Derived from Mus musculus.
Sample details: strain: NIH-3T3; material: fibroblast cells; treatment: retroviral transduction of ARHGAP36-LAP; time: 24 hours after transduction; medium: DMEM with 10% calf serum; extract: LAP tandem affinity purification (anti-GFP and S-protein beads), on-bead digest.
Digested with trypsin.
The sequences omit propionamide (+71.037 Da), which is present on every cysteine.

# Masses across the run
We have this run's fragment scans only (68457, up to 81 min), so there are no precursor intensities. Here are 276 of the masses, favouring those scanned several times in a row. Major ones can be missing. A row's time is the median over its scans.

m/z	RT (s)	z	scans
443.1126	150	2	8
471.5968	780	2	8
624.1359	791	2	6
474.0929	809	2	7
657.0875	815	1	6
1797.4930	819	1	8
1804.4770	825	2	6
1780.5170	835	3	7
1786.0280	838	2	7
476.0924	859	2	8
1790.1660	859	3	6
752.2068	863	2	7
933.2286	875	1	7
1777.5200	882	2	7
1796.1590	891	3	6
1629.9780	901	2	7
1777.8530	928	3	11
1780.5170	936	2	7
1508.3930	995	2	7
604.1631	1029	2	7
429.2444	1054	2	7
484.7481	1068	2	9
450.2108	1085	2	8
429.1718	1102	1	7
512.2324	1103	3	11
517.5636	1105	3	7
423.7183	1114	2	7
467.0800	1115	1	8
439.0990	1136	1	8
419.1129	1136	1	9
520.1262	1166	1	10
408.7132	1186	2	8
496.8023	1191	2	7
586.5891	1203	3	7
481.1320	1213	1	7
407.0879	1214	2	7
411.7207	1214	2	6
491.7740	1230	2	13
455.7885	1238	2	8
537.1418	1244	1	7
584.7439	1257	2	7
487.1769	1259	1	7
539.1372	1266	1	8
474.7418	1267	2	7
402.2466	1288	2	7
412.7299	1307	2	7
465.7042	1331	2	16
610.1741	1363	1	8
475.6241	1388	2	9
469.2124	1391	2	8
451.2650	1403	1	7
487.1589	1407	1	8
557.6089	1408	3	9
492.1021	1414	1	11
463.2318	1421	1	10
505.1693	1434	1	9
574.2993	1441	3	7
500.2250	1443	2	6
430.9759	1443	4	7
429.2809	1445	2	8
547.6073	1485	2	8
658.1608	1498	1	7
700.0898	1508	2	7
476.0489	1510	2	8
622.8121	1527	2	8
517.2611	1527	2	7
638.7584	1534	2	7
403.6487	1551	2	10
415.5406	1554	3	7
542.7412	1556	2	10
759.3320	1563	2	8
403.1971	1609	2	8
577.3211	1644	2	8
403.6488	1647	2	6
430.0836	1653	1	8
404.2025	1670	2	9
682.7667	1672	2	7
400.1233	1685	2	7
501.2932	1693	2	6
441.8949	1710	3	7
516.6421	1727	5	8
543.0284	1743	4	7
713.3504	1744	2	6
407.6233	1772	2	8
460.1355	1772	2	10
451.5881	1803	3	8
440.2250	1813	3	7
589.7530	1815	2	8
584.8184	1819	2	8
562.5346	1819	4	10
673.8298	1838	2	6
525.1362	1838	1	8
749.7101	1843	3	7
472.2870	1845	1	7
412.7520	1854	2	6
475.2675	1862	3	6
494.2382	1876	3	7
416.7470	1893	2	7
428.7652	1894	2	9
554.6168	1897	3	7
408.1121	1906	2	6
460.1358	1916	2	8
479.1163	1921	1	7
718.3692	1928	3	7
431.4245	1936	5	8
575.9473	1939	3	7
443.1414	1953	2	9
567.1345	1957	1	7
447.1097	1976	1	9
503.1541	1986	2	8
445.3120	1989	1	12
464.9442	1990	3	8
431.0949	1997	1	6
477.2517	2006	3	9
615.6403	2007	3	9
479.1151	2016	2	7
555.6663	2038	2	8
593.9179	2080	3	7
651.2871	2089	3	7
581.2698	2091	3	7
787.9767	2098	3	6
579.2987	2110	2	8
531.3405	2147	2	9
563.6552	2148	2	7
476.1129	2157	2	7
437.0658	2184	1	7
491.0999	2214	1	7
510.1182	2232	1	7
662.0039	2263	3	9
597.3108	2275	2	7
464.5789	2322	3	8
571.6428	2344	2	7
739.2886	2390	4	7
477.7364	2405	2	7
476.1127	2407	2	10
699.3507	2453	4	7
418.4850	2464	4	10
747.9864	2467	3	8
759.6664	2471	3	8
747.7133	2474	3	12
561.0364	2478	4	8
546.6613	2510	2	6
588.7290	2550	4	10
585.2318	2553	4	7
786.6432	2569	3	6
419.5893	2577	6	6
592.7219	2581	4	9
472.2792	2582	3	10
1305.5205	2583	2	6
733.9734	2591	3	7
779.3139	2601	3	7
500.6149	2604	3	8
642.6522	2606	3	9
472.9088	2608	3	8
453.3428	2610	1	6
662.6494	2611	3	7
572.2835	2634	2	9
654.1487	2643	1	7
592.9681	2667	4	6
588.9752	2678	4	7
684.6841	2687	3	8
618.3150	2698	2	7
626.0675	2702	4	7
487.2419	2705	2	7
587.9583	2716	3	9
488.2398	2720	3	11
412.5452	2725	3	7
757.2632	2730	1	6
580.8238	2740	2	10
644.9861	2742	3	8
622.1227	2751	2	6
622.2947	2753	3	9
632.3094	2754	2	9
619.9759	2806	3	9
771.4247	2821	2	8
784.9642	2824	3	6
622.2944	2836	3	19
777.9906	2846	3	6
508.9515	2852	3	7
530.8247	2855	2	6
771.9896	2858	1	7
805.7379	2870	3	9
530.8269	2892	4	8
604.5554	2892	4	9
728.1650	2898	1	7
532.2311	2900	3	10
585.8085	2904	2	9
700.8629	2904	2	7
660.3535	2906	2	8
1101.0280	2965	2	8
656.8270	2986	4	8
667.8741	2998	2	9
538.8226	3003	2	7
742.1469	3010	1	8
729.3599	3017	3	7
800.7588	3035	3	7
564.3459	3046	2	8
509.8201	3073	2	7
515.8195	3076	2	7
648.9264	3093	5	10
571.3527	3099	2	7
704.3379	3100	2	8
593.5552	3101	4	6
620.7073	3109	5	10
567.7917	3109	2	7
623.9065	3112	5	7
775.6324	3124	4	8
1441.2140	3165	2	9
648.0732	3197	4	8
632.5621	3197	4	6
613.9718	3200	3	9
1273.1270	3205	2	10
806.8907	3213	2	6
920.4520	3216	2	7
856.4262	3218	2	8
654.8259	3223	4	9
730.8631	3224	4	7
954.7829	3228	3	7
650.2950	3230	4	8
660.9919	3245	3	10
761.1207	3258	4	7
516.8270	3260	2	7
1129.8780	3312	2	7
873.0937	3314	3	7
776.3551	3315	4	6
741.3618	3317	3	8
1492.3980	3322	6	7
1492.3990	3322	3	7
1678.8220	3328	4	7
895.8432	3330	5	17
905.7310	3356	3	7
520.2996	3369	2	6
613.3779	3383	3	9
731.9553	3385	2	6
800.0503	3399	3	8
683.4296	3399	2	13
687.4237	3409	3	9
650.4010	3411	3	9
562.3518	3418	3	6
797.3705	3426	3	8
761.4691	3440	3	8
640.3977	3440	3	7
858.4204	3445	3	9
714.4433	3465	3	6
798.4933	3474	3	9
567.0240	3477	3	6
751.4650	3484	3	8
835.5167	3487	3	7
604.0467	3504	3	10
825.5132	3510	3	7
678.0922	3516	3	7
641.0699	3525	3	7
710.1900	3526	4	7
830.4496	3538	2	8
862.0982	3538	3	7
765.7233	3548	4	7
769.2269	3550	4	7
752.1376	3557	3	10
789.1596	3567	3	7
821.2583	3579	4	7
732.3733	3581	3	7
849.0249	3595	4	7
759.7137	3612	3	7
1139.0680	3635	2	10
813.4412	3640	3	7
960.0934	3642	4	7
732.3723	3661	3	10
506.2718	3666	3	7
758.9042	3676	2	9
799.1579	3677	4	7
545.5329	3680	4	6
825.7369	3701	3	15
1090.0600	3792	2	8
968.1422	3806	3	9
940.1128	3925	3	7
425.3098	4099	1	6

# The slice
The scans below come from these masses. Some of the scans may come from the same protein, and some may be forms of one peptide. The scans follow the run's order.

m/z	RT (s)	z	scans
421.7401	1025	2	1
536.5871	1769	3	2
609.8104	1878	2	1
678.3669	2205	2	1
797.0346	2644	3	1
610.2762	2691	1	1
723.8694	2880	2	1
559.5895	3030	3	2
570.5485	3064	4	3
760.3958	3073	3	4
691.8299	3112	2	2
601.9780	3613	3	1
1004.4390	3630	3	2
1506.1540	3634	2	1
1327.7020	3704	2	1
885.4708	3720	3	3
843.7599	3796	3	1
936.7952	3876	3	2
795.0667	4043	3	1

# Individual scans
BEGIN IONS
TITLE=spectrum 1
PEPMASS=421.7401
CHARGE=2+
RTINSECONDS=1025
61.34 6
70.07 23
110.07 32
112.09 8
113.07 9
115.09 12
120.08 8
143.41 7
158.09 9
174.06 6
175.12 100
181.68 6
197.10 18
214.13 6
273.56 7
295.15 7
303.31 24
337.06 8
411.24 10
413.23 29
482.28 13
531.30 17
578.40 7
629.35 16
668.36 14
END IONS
Candidates:
- GRFAVHR (confidence 99%)
Source protein: Small ribosomal subunit protein eS4 (Rps4x, P62702)
Interpreted peaks:
y1: 175.12
y3: 411.24
y4: 482.28
y5: 629.35
b2: 214.13
b5: 531.30
b6: 668.36
y1-NH3: 158.09
y2-NH3: 295.15
b2-NH3: 197.10
p-NH3++: 413.23
imm. H: 110.07
imm. R-NH3: 112.09
imm. F: 120.08

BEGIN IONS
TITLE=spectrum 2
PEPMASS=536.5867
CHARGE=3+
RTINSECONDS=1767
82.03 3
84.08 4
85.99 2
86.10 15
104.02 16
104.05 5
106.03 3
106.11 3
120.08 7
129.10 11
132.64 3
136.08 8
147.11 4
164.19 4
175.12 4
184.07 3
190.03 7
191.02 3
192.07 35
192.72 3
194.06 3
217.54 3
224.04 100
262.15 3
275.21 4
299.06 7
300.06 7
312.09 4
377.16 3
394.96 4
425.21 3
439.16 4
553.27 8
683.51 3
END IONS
Candidates:
- KYSGSSLSNMGAYSR (confidence 90%)
Source protein: Pleckstrin homology-like domain family B member 2 (Phldb2, Q8K1N2)
Interpreted peaks:
y1: 175.12
y2: 262.15
y3: 425.21
y5: 553.27
imm. K-NH3: 84.08
imm. L/I: 86.10
imm. M: 104.05
imm. Y: 136.08

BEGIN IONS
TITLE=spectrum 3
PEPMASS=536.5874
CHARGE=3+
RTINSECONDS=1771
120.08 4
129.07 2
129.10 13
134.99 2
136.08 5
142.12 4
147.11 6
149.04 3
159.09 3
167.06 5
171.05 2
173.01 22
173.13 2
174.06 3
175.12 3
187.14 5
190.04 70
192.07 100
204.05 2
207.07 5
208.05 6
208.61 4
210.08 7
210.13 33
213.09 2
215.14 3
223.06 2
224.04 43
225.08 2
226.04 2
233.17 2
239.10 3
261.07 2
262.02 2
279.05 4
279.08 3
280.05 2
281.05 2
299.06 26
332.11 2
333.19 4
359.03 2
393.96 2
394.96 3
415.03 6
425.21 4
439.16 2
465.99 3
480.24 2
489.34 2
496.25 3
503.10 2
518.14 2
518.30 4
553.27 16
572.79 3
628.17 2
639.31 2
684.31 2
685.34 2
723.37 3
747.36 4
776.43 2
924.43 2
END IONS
Same precursor as scan 2 and at about the same time. Shared peaks include that scan's y1, y3 and y5.
Candidates:
- KYSGSSLSNMGAYSR (confidence 90%)
Source protein: Pleckstrin homology-like domain family B member 2 (Phldb2, Q8K1N2)
Interpreted peaks:
y1: 175.12
y3: 425.21
y4: 496.25
y5: 553.27
y6: 684.31
b7: 723.37
b9: 924.43
imm. Y: 136.08

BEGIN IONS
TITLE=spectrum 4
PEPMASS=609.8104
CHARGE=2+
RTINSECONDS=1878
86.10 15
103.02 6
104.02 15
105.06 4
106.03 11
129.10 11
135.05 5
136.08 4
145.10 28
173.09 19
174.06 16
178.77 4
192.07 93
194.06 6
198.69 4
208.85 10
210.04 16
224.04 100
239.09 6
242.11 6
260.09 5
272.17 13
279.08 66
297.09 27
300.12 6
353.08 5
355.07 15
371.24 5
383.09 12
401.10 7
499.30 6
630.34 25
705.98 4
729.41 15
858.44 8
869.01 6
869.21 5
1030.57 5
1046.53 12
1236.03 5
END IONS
Candidates:
- TASTEVMQVPR (confidence 99%)
Source protein: Armadillo repeat-containing X-linked protein 2 (Armcx2, Q6A058)
Interpreted peaks:
y2: 272.17
y3: 371.24
y4: 499.30
y5: 630.34
y6: 729.41
y9: 1046.53
b2: 173.09
b3-H2O: 242.11
a2: 145.10

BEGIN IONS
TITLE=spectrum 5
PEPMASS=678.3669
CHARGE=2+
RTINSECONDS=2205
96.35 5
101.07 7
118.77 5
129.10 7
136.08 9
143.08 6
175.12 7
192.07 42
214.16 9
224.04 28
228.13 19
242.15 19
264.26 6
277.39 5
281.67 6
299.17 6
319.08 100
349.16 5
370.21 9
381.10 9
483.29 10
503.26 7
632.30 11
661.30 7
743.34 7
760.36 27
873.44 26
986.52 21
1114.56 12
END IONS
Candidates:
- AAVQLLQEQEAR (confidence 99%)
Source protein: Rho guanine nucleotide exchange factor 40 (Arhgef40, Q3UPH7)
Interpreted peaks:
y1: 175.12
y4: 503.26
y5: 632.30
y6: 760.36
y7: 873.44
y8: 986.52
b2: 143.08
b3: 242.15
b4: 370.21
b5: 483.29
y6-NH3: 743.34
a3: 214.16
int. AVQ: 299.17
imm. Q: 101.07

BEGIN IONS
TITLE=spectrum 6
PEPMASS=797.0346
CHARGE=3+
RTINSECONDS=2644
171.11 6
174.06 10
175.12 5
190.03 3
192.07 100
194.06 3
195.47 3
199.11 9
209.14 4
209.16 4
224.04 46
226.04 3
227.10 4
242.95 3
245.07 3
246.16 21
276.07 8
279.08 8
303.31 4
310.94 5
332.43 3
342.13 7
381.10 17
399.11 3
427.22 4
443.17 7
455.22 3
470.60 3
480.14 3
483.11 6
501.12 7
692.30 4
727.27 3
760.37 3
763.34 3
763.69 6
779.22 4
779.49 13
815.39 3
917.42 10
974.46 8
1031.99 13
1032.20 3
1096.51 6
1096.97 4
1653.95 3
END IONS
Candidates:
- TPEDIGEEQRTQELAAMEDAR (confidence 90%)
Source protein: Pleckstrin homology-like domain family B member 2 (Phldb2, Q8K1N2)
Interpreted peaks:
y1: 175.12
y2: 246.16
y6: 692.30
y7: 763.34
y16++: 917.42
b2: 199.11
b4: 443.17
y14-H2O++: 815.39
a2: 171.11

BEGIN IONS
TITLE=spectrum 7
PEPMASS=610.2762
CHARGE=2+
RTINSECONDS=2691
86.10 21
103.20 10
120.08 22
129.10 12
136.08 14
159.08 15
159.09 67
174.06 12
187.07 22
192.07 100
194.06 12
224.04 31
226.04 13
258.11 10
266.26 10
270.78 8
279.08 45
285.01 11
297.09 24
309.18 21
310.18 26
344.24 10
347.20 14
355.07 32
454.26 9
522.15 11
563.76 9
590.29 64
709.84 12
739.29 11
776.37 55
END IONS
Candidates:
- GEAWWGADTAR (confidence 99%)
Source protein: ADP-ribosylation factor-like protein 10 (Arl10, Q9QXJ4)
Interpreted peaks:
y3: 347.20
y6: 590.29
y7: 776.37
b2: 187.07
b3: 258.11
a2: 159.08
imm. W: 159.09

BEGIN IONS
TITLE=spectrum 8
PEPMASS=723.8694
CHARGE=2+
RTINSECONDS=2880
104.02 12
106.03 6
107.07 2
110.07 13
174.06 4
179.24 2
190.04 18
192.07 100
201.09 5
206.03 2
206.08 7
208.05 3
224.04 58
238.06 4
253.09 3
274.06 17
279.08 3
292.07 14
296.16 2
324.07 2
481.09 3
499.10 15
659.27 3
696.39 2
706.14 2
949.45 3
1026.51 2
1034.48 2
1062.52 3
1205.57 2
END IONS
Candidates:
- EALALEEDLTSQK (confidence 90%)
Source protein: Rho guanine nucleotide exchange factor 40 (Arhgef40, Q3UPH7)
Interpreted peaks:
y8: 949.45
y9: 1062.52
b2: 201.09
b3-H2O: 296.16

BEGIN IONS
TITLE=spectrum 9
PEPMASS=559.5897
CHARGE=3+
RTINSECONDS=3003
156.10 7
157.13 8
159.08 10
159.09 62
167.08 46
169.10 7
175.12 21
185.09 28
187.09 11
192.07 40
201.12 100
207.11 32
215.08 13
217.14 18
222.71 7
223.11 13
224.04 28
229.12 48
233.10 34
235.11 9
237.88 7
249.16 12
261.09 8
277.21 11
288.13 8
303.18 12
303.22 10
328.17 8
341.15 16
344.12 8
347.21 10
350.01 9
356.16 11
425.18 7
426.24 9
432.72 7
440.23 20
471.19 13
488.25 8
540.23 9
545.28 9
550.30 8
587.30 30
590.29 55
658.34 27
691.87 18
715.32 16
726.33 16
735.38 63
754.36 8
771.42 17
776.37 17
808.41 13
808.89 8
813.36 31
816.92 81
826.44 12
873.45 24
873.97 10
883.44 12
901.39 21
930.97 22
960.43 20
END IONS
Relative to scan 7, this peptide measures about 457.21 Da heavier. Shared peaks include scan 7's y3, y6 and y7. Shifted by that mass: scan 7's b3 to 715.32 (b6 here).
Candidates:
- WDRGEAWWGADTAR (confidence 90%)
Source protein: ADP-ribosylation factor-like protein 10 (Arl10, Q9QXJ4)
Interpreted peaks:
y1: 175.12
y3: 347.21
y6: 590.29
y7: 776.37
b6: 715.32
b7: 901.39
y4-NH3++: 223.11
imm. W: 159.09

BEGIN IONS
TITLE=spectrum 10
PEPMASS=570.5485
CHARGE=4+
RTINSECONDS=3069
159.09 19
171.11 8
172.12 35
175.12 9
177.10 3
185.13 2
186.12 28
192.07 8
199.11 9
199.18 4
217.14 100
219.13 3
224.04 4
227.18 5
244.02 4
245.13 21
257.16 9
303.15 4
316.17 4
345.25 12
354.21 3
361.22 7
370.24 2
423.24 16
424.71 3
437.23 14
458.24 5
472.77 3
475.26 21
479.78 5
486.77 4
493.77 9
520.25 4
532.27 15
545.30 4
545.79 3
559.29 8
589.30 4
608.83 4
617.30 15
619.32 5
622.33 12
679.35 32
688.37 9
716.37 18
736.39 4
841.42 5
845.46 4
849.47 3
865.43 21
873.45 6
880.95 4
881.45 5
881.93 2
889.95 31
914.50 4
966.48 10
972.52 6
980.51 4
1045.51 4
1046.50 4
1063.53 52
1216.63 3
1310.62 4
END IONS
Candidates:
- MLAGKPPVEGHVPTWGFNSVR (confidence 99%)
Source protein: ADP-ribosylation factor-like protein 10 (Arl10, Q9QXJ4)
Interpreted peaks:
y1: 175.12
y3: 361.22
y4: 475.26
y5: 622.33
y6: 679.35
y7: 865.43
y8: 966.48
y9: 1063.53
y9++: 532.27
y15++: 841.42
y16++: 889.95
b2: 245.13
b3: 316.17
b10: 980.51
b11++: 559.29
b12++: 608.83
y2-NH3: 257.16
y4-NH3: 458.24
y7-NH3++: 424.71
y9-NH3: 1046.50
y16-H2O++: 880.95
a2: 217.14
int. PT-CO: 171.11
int. LA: 185.13
int. GK: 186.12
int. PT: 199.11
int. AGKP: 354.21
int. LAGK: 370.24
int. PVEGH: 520.25
int. PPVEGH: 617.30
int. PVEGHV: 619.32
imm. W: 159.09
y16-H2O++ M+1: 881.45

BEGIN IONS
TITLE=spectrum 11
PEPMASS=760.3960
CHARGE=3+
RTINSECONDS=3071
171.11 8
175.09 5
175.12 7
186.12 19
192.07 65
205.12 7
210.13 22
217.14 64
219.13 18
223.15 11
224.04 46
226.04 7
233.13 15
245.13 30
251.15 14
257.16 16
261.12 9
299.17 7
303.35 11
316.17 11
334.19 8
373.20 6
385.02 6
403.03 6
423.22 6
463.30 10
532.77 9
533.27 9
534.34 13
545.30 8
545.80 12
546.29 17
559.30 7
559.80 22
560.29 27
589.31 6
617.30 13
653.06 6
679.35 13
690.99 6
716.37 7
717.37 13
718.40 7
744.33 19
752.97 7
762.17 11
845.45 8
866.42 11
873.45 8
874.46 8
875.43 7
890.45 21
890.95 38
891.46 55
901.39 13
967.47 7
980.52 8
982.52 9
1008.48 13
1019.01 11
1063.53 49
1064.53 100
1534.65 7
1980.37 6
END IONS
Same neutral mass as scan 10, at another charge and at about the same time. Recurring here: that scan's b2, b3, b10, b11++, y1, y6 and y9.
Candidates:
- MLAGKPPVEGHVPTWGFNSVR (confidence 90%)
Source protein: ADP-ribosylation factor-like protein 10 (Arl10, Q9QXJ4)
Interpreted peaks:
y1: 175.12
y6: 679.35
y9: 1063.53
y18++: 982.52
b2: 245.13
b3: 316.17
b5++: 251.15
b10: 980.52
b11++: 559.30
y2-NH3: 257.16
a2: 217.14
int. HVP: 334.19
int. PPVE: 423.22
int. PPVEGH: 617.30

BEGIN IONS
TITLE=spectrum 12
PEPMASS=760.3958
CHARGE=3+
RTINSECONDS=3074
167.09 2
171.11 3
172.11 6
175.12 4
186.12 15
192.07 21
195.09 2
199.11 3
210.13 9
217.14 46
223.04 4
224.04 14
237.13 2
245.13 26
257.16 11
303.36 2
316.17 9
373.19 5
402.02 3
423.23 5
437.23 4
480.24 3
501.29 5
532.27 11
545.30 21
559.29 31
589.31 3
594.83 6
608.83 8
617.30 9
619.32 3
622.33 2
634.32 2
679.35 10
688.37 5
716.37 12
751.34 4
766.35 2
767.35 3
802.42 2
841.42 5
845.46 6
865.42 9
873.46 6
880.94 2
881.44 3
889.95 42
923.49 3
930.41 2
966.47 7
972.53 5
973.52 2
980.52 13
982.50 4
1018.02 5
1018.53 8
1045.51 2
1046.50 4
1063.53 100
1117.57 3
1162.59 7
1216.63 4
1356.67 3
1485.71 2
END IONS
Same precursor as scan 11 and at about the same time. The peaks in common include that scan's b2, b3, b10, b11++, y1, y6, y9 and y18++.
Candidates:
- MLAGKPPVEGHVPTWGFNSVR (confidence 99%)
Source protein: ADP-ribosylation factor-like protein 10 (Arl10, Q9QXJ4)
Interpreted peaks:
y1: 175.12
y5: 622.33
y6: 679.35
y7: 865.42
y8: 966.47
y9: 1063.53
y9++: 532.27
y10: 1162.59
y12: 1356.67
y13: 1485.71
y15++: 841.42
y16++: 889.95
y18++: 982.50
y19++: 1018.02
b2: 245.13
b3: 316.17
b4: 373.19
b5: 501.29
b9: 923.49
b10: 980.52
b11: 1117.57
b11++: 559.29
b12: 1216.63
b12++: 608.83
y2-NH3: 257.16
y9-H2O: 1045.51
y9-NH3: 1046.50
y16-H2O++: 880.94
y16-NH3++: 881.44
y18-H2O++: 973.52
a2: 217.14
int. GH-CO: 167.09
int. PT-CO: 171.11
int. GK: 186.12
int. GH: 195.09
int. PT: 199.11
int. HV: 237.13
int. PPVEG: 480.24
int. PPVEGH: 617.30
int. PVEGHV: 619.32

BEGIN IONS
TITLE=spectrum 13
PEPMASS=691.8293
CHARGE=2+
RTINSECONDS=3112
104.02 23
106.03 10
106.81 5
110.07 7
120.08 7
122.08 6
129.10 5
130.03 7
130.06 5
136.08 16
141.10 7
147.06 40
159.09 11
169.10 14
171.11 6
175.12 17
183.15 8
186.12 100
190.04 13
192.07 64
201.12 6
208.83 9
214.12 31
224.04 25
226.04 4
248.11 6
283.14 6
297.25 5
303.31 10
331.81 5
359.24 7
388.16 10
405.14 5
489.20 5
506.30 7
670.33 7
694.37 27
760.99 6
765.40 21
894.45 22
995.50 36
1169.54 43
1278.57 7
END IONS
Candidates:
- NVCTEAGMFAIR (confidence 99%)
Source protein: 26S proteasome regulatory subunit 10B (Psmc6, P62334)
Interpreted peaks:
y1: 175.12
y3: 359.24
y4: 506.30
y6: 694.37
y7: 765.40
y8: 894.45
y9: 995.50
y10: 1169.54
b2: 214.12
b3: 388.16
a2: 186.12
int. CTE: 405.14
imm. F: 120.08

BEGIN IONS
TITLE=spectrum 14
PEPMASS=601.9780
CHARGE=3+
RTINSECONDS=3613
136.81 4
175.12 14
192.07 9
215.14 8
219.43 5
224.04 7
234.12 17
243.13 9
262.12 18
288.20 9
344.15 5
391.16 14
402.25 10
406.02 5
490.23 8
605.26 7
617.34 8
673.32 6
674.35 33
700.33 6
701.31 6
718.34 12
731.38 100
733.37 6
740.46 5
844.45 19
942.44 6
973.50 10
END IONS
Candidates:
- NFEVDLLEIGGSQNLR (confidence 99%)
Source protein: ADP-ribosylation factor-like protein 10 (Arl10, Q9QXJ4)
Interpreted peaks:
y1: 175.12
y2: 288.20
y3: 402.25
y5: 617.34
y6: 674.35
y7: 731.38
y8: 844.45
y9: 973.50
b2: 262.12
b3: 391.16
b4: 490.23
b5: 605.26
b6: 718.34
b6-H2O: 700.33
b6-NH3: 701.31
b8-H2O: 942.44
a2: 234.12
int. LE-CO: 215.14
int. LE: 243.13

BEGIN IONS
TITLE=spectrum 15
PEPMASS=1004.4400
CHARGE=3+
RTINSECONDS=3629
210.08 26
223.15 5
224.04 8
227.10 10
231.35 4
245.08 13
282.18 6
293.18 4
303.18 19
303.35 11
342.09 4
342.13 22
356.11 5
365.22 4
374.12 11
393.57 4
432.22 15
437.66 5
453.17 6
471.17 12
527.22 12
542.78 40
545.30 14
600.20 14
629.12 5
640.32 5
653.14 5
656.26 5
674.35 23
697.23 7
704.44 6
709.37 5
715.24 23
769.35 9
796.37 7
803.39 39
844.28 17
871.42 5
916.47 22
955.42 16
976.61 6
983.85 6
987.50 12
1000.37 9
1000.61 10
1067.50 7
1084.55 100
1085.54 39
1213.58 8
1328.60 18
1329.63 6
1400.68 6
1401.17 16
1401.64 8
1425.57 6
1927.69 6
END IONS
Candidates:
- LPQWDEWEPEDEEDEPALEELEQR (confidence 99%)
Source protein: ADP-ribosylation factor-like protein 10 (Arl10, Q9QXJ4)
Interpreted peaks:
y2: 303.18
y3: 432.22
y4: 545.30
y5: 674.35
y6: 803.39
y7: 916.47
y8: 987.50
y9: 1084.55
y9++: 542.78
y10: 1213.58
b5: 640.32
b6: 769.35
b7: 955.42
b11: 1425.57
int. EP: 227.10
int. DE: 245.08
int. PAL: 282.18
int. PED: 342.13
int. EDE-H2O: 356.11
int. EDE: 374.12
int. EPED: 471.17
int. PQWD: 527.22
int. PQWDE: 656.26
int. PEDEED: 715.24

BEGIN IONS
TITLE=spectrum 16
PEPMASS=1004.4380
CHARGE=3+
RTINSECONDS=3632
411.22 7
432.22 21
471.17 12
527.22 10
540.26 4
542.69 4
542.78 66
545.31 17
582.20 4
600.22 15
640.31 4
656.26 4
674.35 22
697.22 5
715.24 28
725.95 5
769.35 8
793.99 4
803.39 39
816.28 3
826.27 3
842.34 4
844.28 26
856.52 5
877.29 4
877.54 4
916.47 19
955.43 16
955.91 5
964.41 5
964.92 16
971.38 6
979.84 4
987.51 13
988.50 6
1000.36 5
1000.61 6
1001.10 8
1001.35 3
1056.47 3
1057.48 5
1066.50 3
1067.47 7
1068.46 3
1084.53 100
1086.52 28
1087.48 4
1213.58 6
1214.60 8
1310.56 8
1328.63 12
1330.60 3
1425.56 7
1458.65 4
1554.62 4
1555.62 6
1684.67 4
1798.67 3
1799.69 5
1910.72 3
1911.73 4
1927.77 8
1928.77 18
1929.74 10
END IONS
The same precursor as scan 15 and at about the same time. Shared peaks include scan 15's y3, y4, y5, y6, y7, y8, y9++ and y10.
Candidates:
- LPQWDEWEPEDEEDEPALEELEQR (confidence 99%)
Source protein: ADP-ribosylation factor-like protein 10 (Arl10, Q9QXJ4)
Interpreted peaks:
y3: 432.22
y4: 545.31
y5: 674.35
y6: 803.39
y7: 916.47
y8: 987.51
y9++: 542.78
y10: 1213.58
y11: 1328.63
y16++: 964.41
b5: 640.31
b6: 769.35
b7: 955.43
b10: 1310.56
b12: 1554.62
b14: 1798.67
b15: 1927.77
y16-NH3++: 955.91
b15-NH3: 1910.72
int. EPAL: 411.22
int. EPED: 471.17
int. PEDEE: 600.22
int. PQWDE: 656.26
int. PEDEED: 715.24
b12 M+1: 1555.62
b15-NH3 M+1: 1911.73
b15 M+1: 1928.77

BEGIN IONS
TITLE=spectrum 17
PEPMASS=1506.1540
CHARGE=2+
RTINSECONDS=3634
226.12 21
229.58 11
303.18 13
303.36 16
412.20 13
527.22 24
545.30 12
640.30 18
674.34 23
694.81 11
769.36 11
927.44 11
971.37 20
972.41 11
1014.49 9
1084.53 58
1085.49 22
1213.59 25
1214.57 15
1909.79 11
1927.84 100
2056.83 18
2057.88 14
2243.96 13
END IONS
Same neutral mass as scan 16, at another charge and at about the same time. Shared peaks include that scan's b5, b6, y4, y5 and y10.
Candidates:
- LPQWDEWEPEDEEDEPALEELEQR (confidence 90%)
Source protein: ADP-ribosylation factor-like protein 10 (Arl10, Q9QXJ4)
Interpreted peaks:
y2: 303.18
y4: 545.30
y5: 674.34
y10: 1213.59
y16: 1927.84
b5: 640.30
b6: 769.36
int. PQ: 226.12
int. PQW: 412.20
int. PQWD: 527.22

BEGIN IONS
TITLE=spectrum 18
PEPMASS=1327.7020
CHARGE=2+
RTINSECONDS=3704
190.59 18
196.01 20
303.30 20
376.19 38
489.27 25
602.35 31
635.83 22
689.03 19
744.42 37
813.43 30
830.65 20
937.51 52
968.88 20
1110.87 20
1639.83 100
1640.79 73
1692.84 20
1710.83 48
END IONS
Candidates:
- EVFLLAASIAPAGSGFGEPGTVHIWK (confidence 60%)
Source protein: ADP-ribosylation factor-like protein 10 (Arl10, Q9QXJ4), if the peptide is right
Interpreted peaks:
y16: 1639.83
y17: 1710.83
b3: 376.19
b4: 489.27
b5: 602.35
b7: 744.42
y17-H2O: 1692.84

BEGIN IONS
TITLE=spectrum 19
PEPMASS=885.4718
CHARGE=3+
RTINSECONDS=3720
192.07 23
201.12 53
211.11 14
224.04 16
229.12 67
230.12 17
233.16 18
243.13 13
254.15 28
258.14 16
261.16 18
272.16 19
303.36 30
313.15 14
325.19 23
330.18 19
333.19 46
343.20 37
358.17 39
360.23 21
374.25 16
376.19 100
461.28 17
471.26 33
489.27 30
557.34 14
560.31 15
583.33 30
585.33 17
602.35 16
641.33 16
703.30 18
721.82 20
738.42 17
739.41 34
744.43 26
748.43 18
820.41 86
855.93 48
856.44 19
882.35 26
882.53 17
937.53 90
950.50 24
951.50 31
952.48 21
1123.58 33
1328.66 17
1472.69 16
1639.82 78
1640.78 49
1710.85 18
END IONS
Candidates:
- EVFLLAASIAPAGSGFGEPGTVHIWK (confidence 90%)
Source protein: ADP-ribosylation factor-like protein 10 (Arl10, Q9QXJ4)
Interpreted peaks:
y2: 333.19
y4: 583.33
y8: 937.53
y10: 1123.58
y16: 1639.82
y16++: 820.41
y17: 1710.85
y17++: 855.93
b2: 229.12
b3: 376.19
b4: 489.27
b5: 602.35
b7: 744.43
b2-H2O: 211.11
b3-H2O: 358.17
b4-H2O: 471.26
a2: 201.12
int. FL-CO: 233.16
int. ASI-H2O: 254.15
int. GTV: 258.14
int. FL: 261.16
int. ASI: 272.16
int. PAGS: 313.15
int. LAAS: 343.20
int. VFL: 360.23

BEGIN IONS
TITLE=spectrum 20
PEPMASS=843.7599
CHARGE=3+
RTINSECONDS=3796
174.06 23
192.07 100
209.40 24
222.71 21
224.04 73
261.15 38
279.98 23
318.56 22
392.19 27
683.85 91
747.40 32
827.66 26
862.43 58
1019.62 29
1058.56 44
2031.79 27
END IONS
Candidates:
- AGFTIDLGPGFSPPNPVDIEIMNK (confidence 90%)
Source protein: Armadillo repeat-containing X-linked protein 2 (Armcx2, Q6A058)
Interpreted peaks:
y2: 261.15
y3: 392.19
y6: 747.40
y7: 862.43
y9: 1058.56
y12++: 683.85

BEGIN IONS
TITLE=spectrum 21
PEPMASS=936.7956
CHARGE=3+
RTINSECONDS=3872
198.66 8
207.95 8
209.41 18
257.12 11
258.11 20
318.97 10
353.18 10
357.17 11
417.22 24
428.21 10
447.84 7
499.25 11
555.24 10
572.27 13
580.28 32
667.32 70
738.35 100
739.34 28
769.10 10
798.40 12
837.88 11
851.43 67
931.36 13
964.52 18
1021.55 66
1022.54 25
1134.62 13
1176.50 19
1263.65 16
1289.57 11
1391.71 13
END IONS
Candidates:
- QDLSGAMNMVELQQELGLLASYNQR (confidence 99%)
Source protein: ADP-ribosylation factor-like protein 10 (Arl10, Q9QXJ4)
Interpreted peaks:
y3: 417.22
y4: 580.28
y5: 667.32
y6: 738.35
y7: 851.43
y8: 964.52
y9: 1021.55
y10: 1134.62
y11: 1263.65
y12: 1391.71
b3: 357.17
b6: 572.27
b11: 1176.50
b12: 1289.57
b6-NH3: 555.24
b9-NH3: 931.36
int. QQ: 257.12
int. QE: 258.11
int. QELG: 428.21
int. ELQQ: 499.25

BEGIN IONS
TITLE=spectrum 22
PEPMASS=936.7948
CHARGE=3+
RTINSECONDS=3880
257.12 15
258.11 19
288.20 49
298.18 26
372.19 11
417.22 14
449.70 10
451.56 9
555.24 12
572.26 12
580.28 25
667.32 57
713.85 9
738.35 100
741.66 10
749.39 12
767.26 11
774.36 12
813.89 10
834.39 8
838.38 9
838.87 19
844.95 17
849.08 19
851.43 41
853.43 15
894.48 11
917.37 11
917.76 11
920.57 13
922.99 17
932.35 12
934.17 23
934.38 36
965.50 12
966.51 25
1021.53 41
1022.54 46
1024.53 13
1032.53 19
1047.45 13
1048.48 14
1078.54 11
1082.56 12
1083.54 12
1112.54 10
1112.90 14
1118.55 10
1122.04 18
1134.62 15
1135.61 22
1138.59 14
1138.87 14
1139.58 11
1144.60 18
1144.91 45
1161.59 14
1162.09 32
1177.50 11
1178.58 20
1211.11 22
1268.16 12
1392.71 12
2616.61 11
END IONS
Same precursor as scan 21 and at about the same time. Recurring here: that scan's b6, y3, y4, y5, y6, y7, y9 and y10.
Candidates:
- QDLSGAMNMVELQQELGLLASYNQR (confidence 90%)
Source protein: ADP-ribosylation factor-like protein 10 (Arl10, Q9QXJ4)
Interpreted peaks:
y3: 417.22
y4: 580.28
y5: 667.32
y6: 738.35
y7: 851.43
y9: 1021.53
y10: 1134.62
b6: 572.26
b10: 1047.45
b6-NH3: 555.24
y9 M+1: 1022.54

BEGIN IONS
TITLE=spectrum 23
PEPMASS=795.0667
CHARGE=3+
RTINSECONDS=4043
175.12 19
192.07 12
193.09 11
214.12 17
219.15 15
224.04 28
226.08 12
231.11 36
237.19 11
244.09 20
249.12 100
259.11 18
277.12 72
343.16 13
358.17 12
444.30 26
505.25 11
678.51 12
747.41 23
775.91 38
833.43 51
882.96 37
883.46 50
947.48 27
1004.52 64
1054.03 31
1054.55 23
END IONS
Candidates:
- EFVNEVDVLVFMVDSTDRLR (confidence 90%)
Source protein: ADP-ribosylation factor-like protein 10 (Arl10, Q9QXJ4)
Interpreted peaks:
y1: 175.12
y3: 444.30
y6: 747.41
y13++: 775.91
y14++: 833.43
y15++: 882.96
y16++: 947.48
y17++: 1004.52
y18++: 1054.03
b2: 277.12
b2-H2O: 259.11
b3-H2O: 358.17
a2: 249.12
int. VN: 214.12
int. MV: 231.11
int. VNE: 343.16
y15++ M+1: 883.46

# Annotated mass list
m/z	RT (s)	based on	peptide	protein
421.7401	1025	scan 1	GRFAVHR	Rps4x
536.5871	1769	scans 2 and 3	KYSGSSLSNMGAYSR	Phldb2
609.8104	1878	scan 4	TASTEVMQVPR	Armcx2
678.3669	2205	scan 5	AAVQLLQEQEAR	Arhgef40
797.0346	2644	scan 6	TPEDIGEEQRTQELAAMEDAR	Phldb2
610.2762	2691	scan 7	GEAWWGADTAR	Arl10
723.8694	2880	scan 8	EALALEEDLTSQK	Arhgef40
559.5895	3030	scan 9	WDRGEAWWGADTAR	Arl10
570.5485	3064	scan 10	MLAGKPPVEGHVPTWGFNSVR	Arl10
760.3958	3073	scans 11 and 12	MLAGKPPVEGHVPTWGFNSVR	Arl10
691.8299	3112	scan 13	NVCTEAGMFAIR	Psmc6
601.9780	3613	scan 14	NFEVDLLEIGGSQNLR	Arl10
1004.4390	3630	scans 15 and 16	LPQWDEWEPEDEEDEPALEELEQR	Arl10
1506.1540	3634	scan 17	LPQWDEWEPEDEEDEPALEELEQR	Arl10
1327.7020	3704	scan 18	EVFLLAASIAPAGSGFGEPGTVHIWK (uncertain)	Arl10, if the peptide is right
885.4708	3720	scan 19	EVFLLAASIAPAGSGFGEPGTVHIWK	Arl10
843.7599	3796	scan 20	AGFTIDLGPGFSPPNPVDIEIMNK	Armcx2
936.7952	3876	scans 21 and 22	QDLSGAMNMVELQQELGLLASYNQR	Arl10
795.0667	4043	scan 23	EFVNEVDVLVFMVDSTDRLR	Arl10

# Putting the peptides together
- Scans 2, 3 and 6: 2 peptides of Pleckstrin homology-like domain family B member 2 (Phldb2, Q8K1N2). These scans cover residues 239-253 and 570-590 of its 1249 residues.
- Scans 4 and 20: 2 peptides of Armadillo repeat-containing X-linked protein 2 (Armcx2, Q6A058). These scans cover residues 59-82 and 351-361 of its 784 residues.
- Scans 5 and 8: 2 peptides of Rho guanine nucleotide exchange factor 40 (Arhgef40, Q3UPH7). These scans cover residues 838-850 and 1236-1247 of its 1517 residues.
- Scans 7, 9, 10, 11, 12, 14, 15, 16, 17, 19, 21, 22 and 23: 8 peptides of ADP-ribosylation factor-like protein 10 (Arl10, Q9QXJ4). These scans cover residues 40-77, 95-115, 120-135, 140-159 and 186-236 of its 243 residues. Scan 18 may belong here too.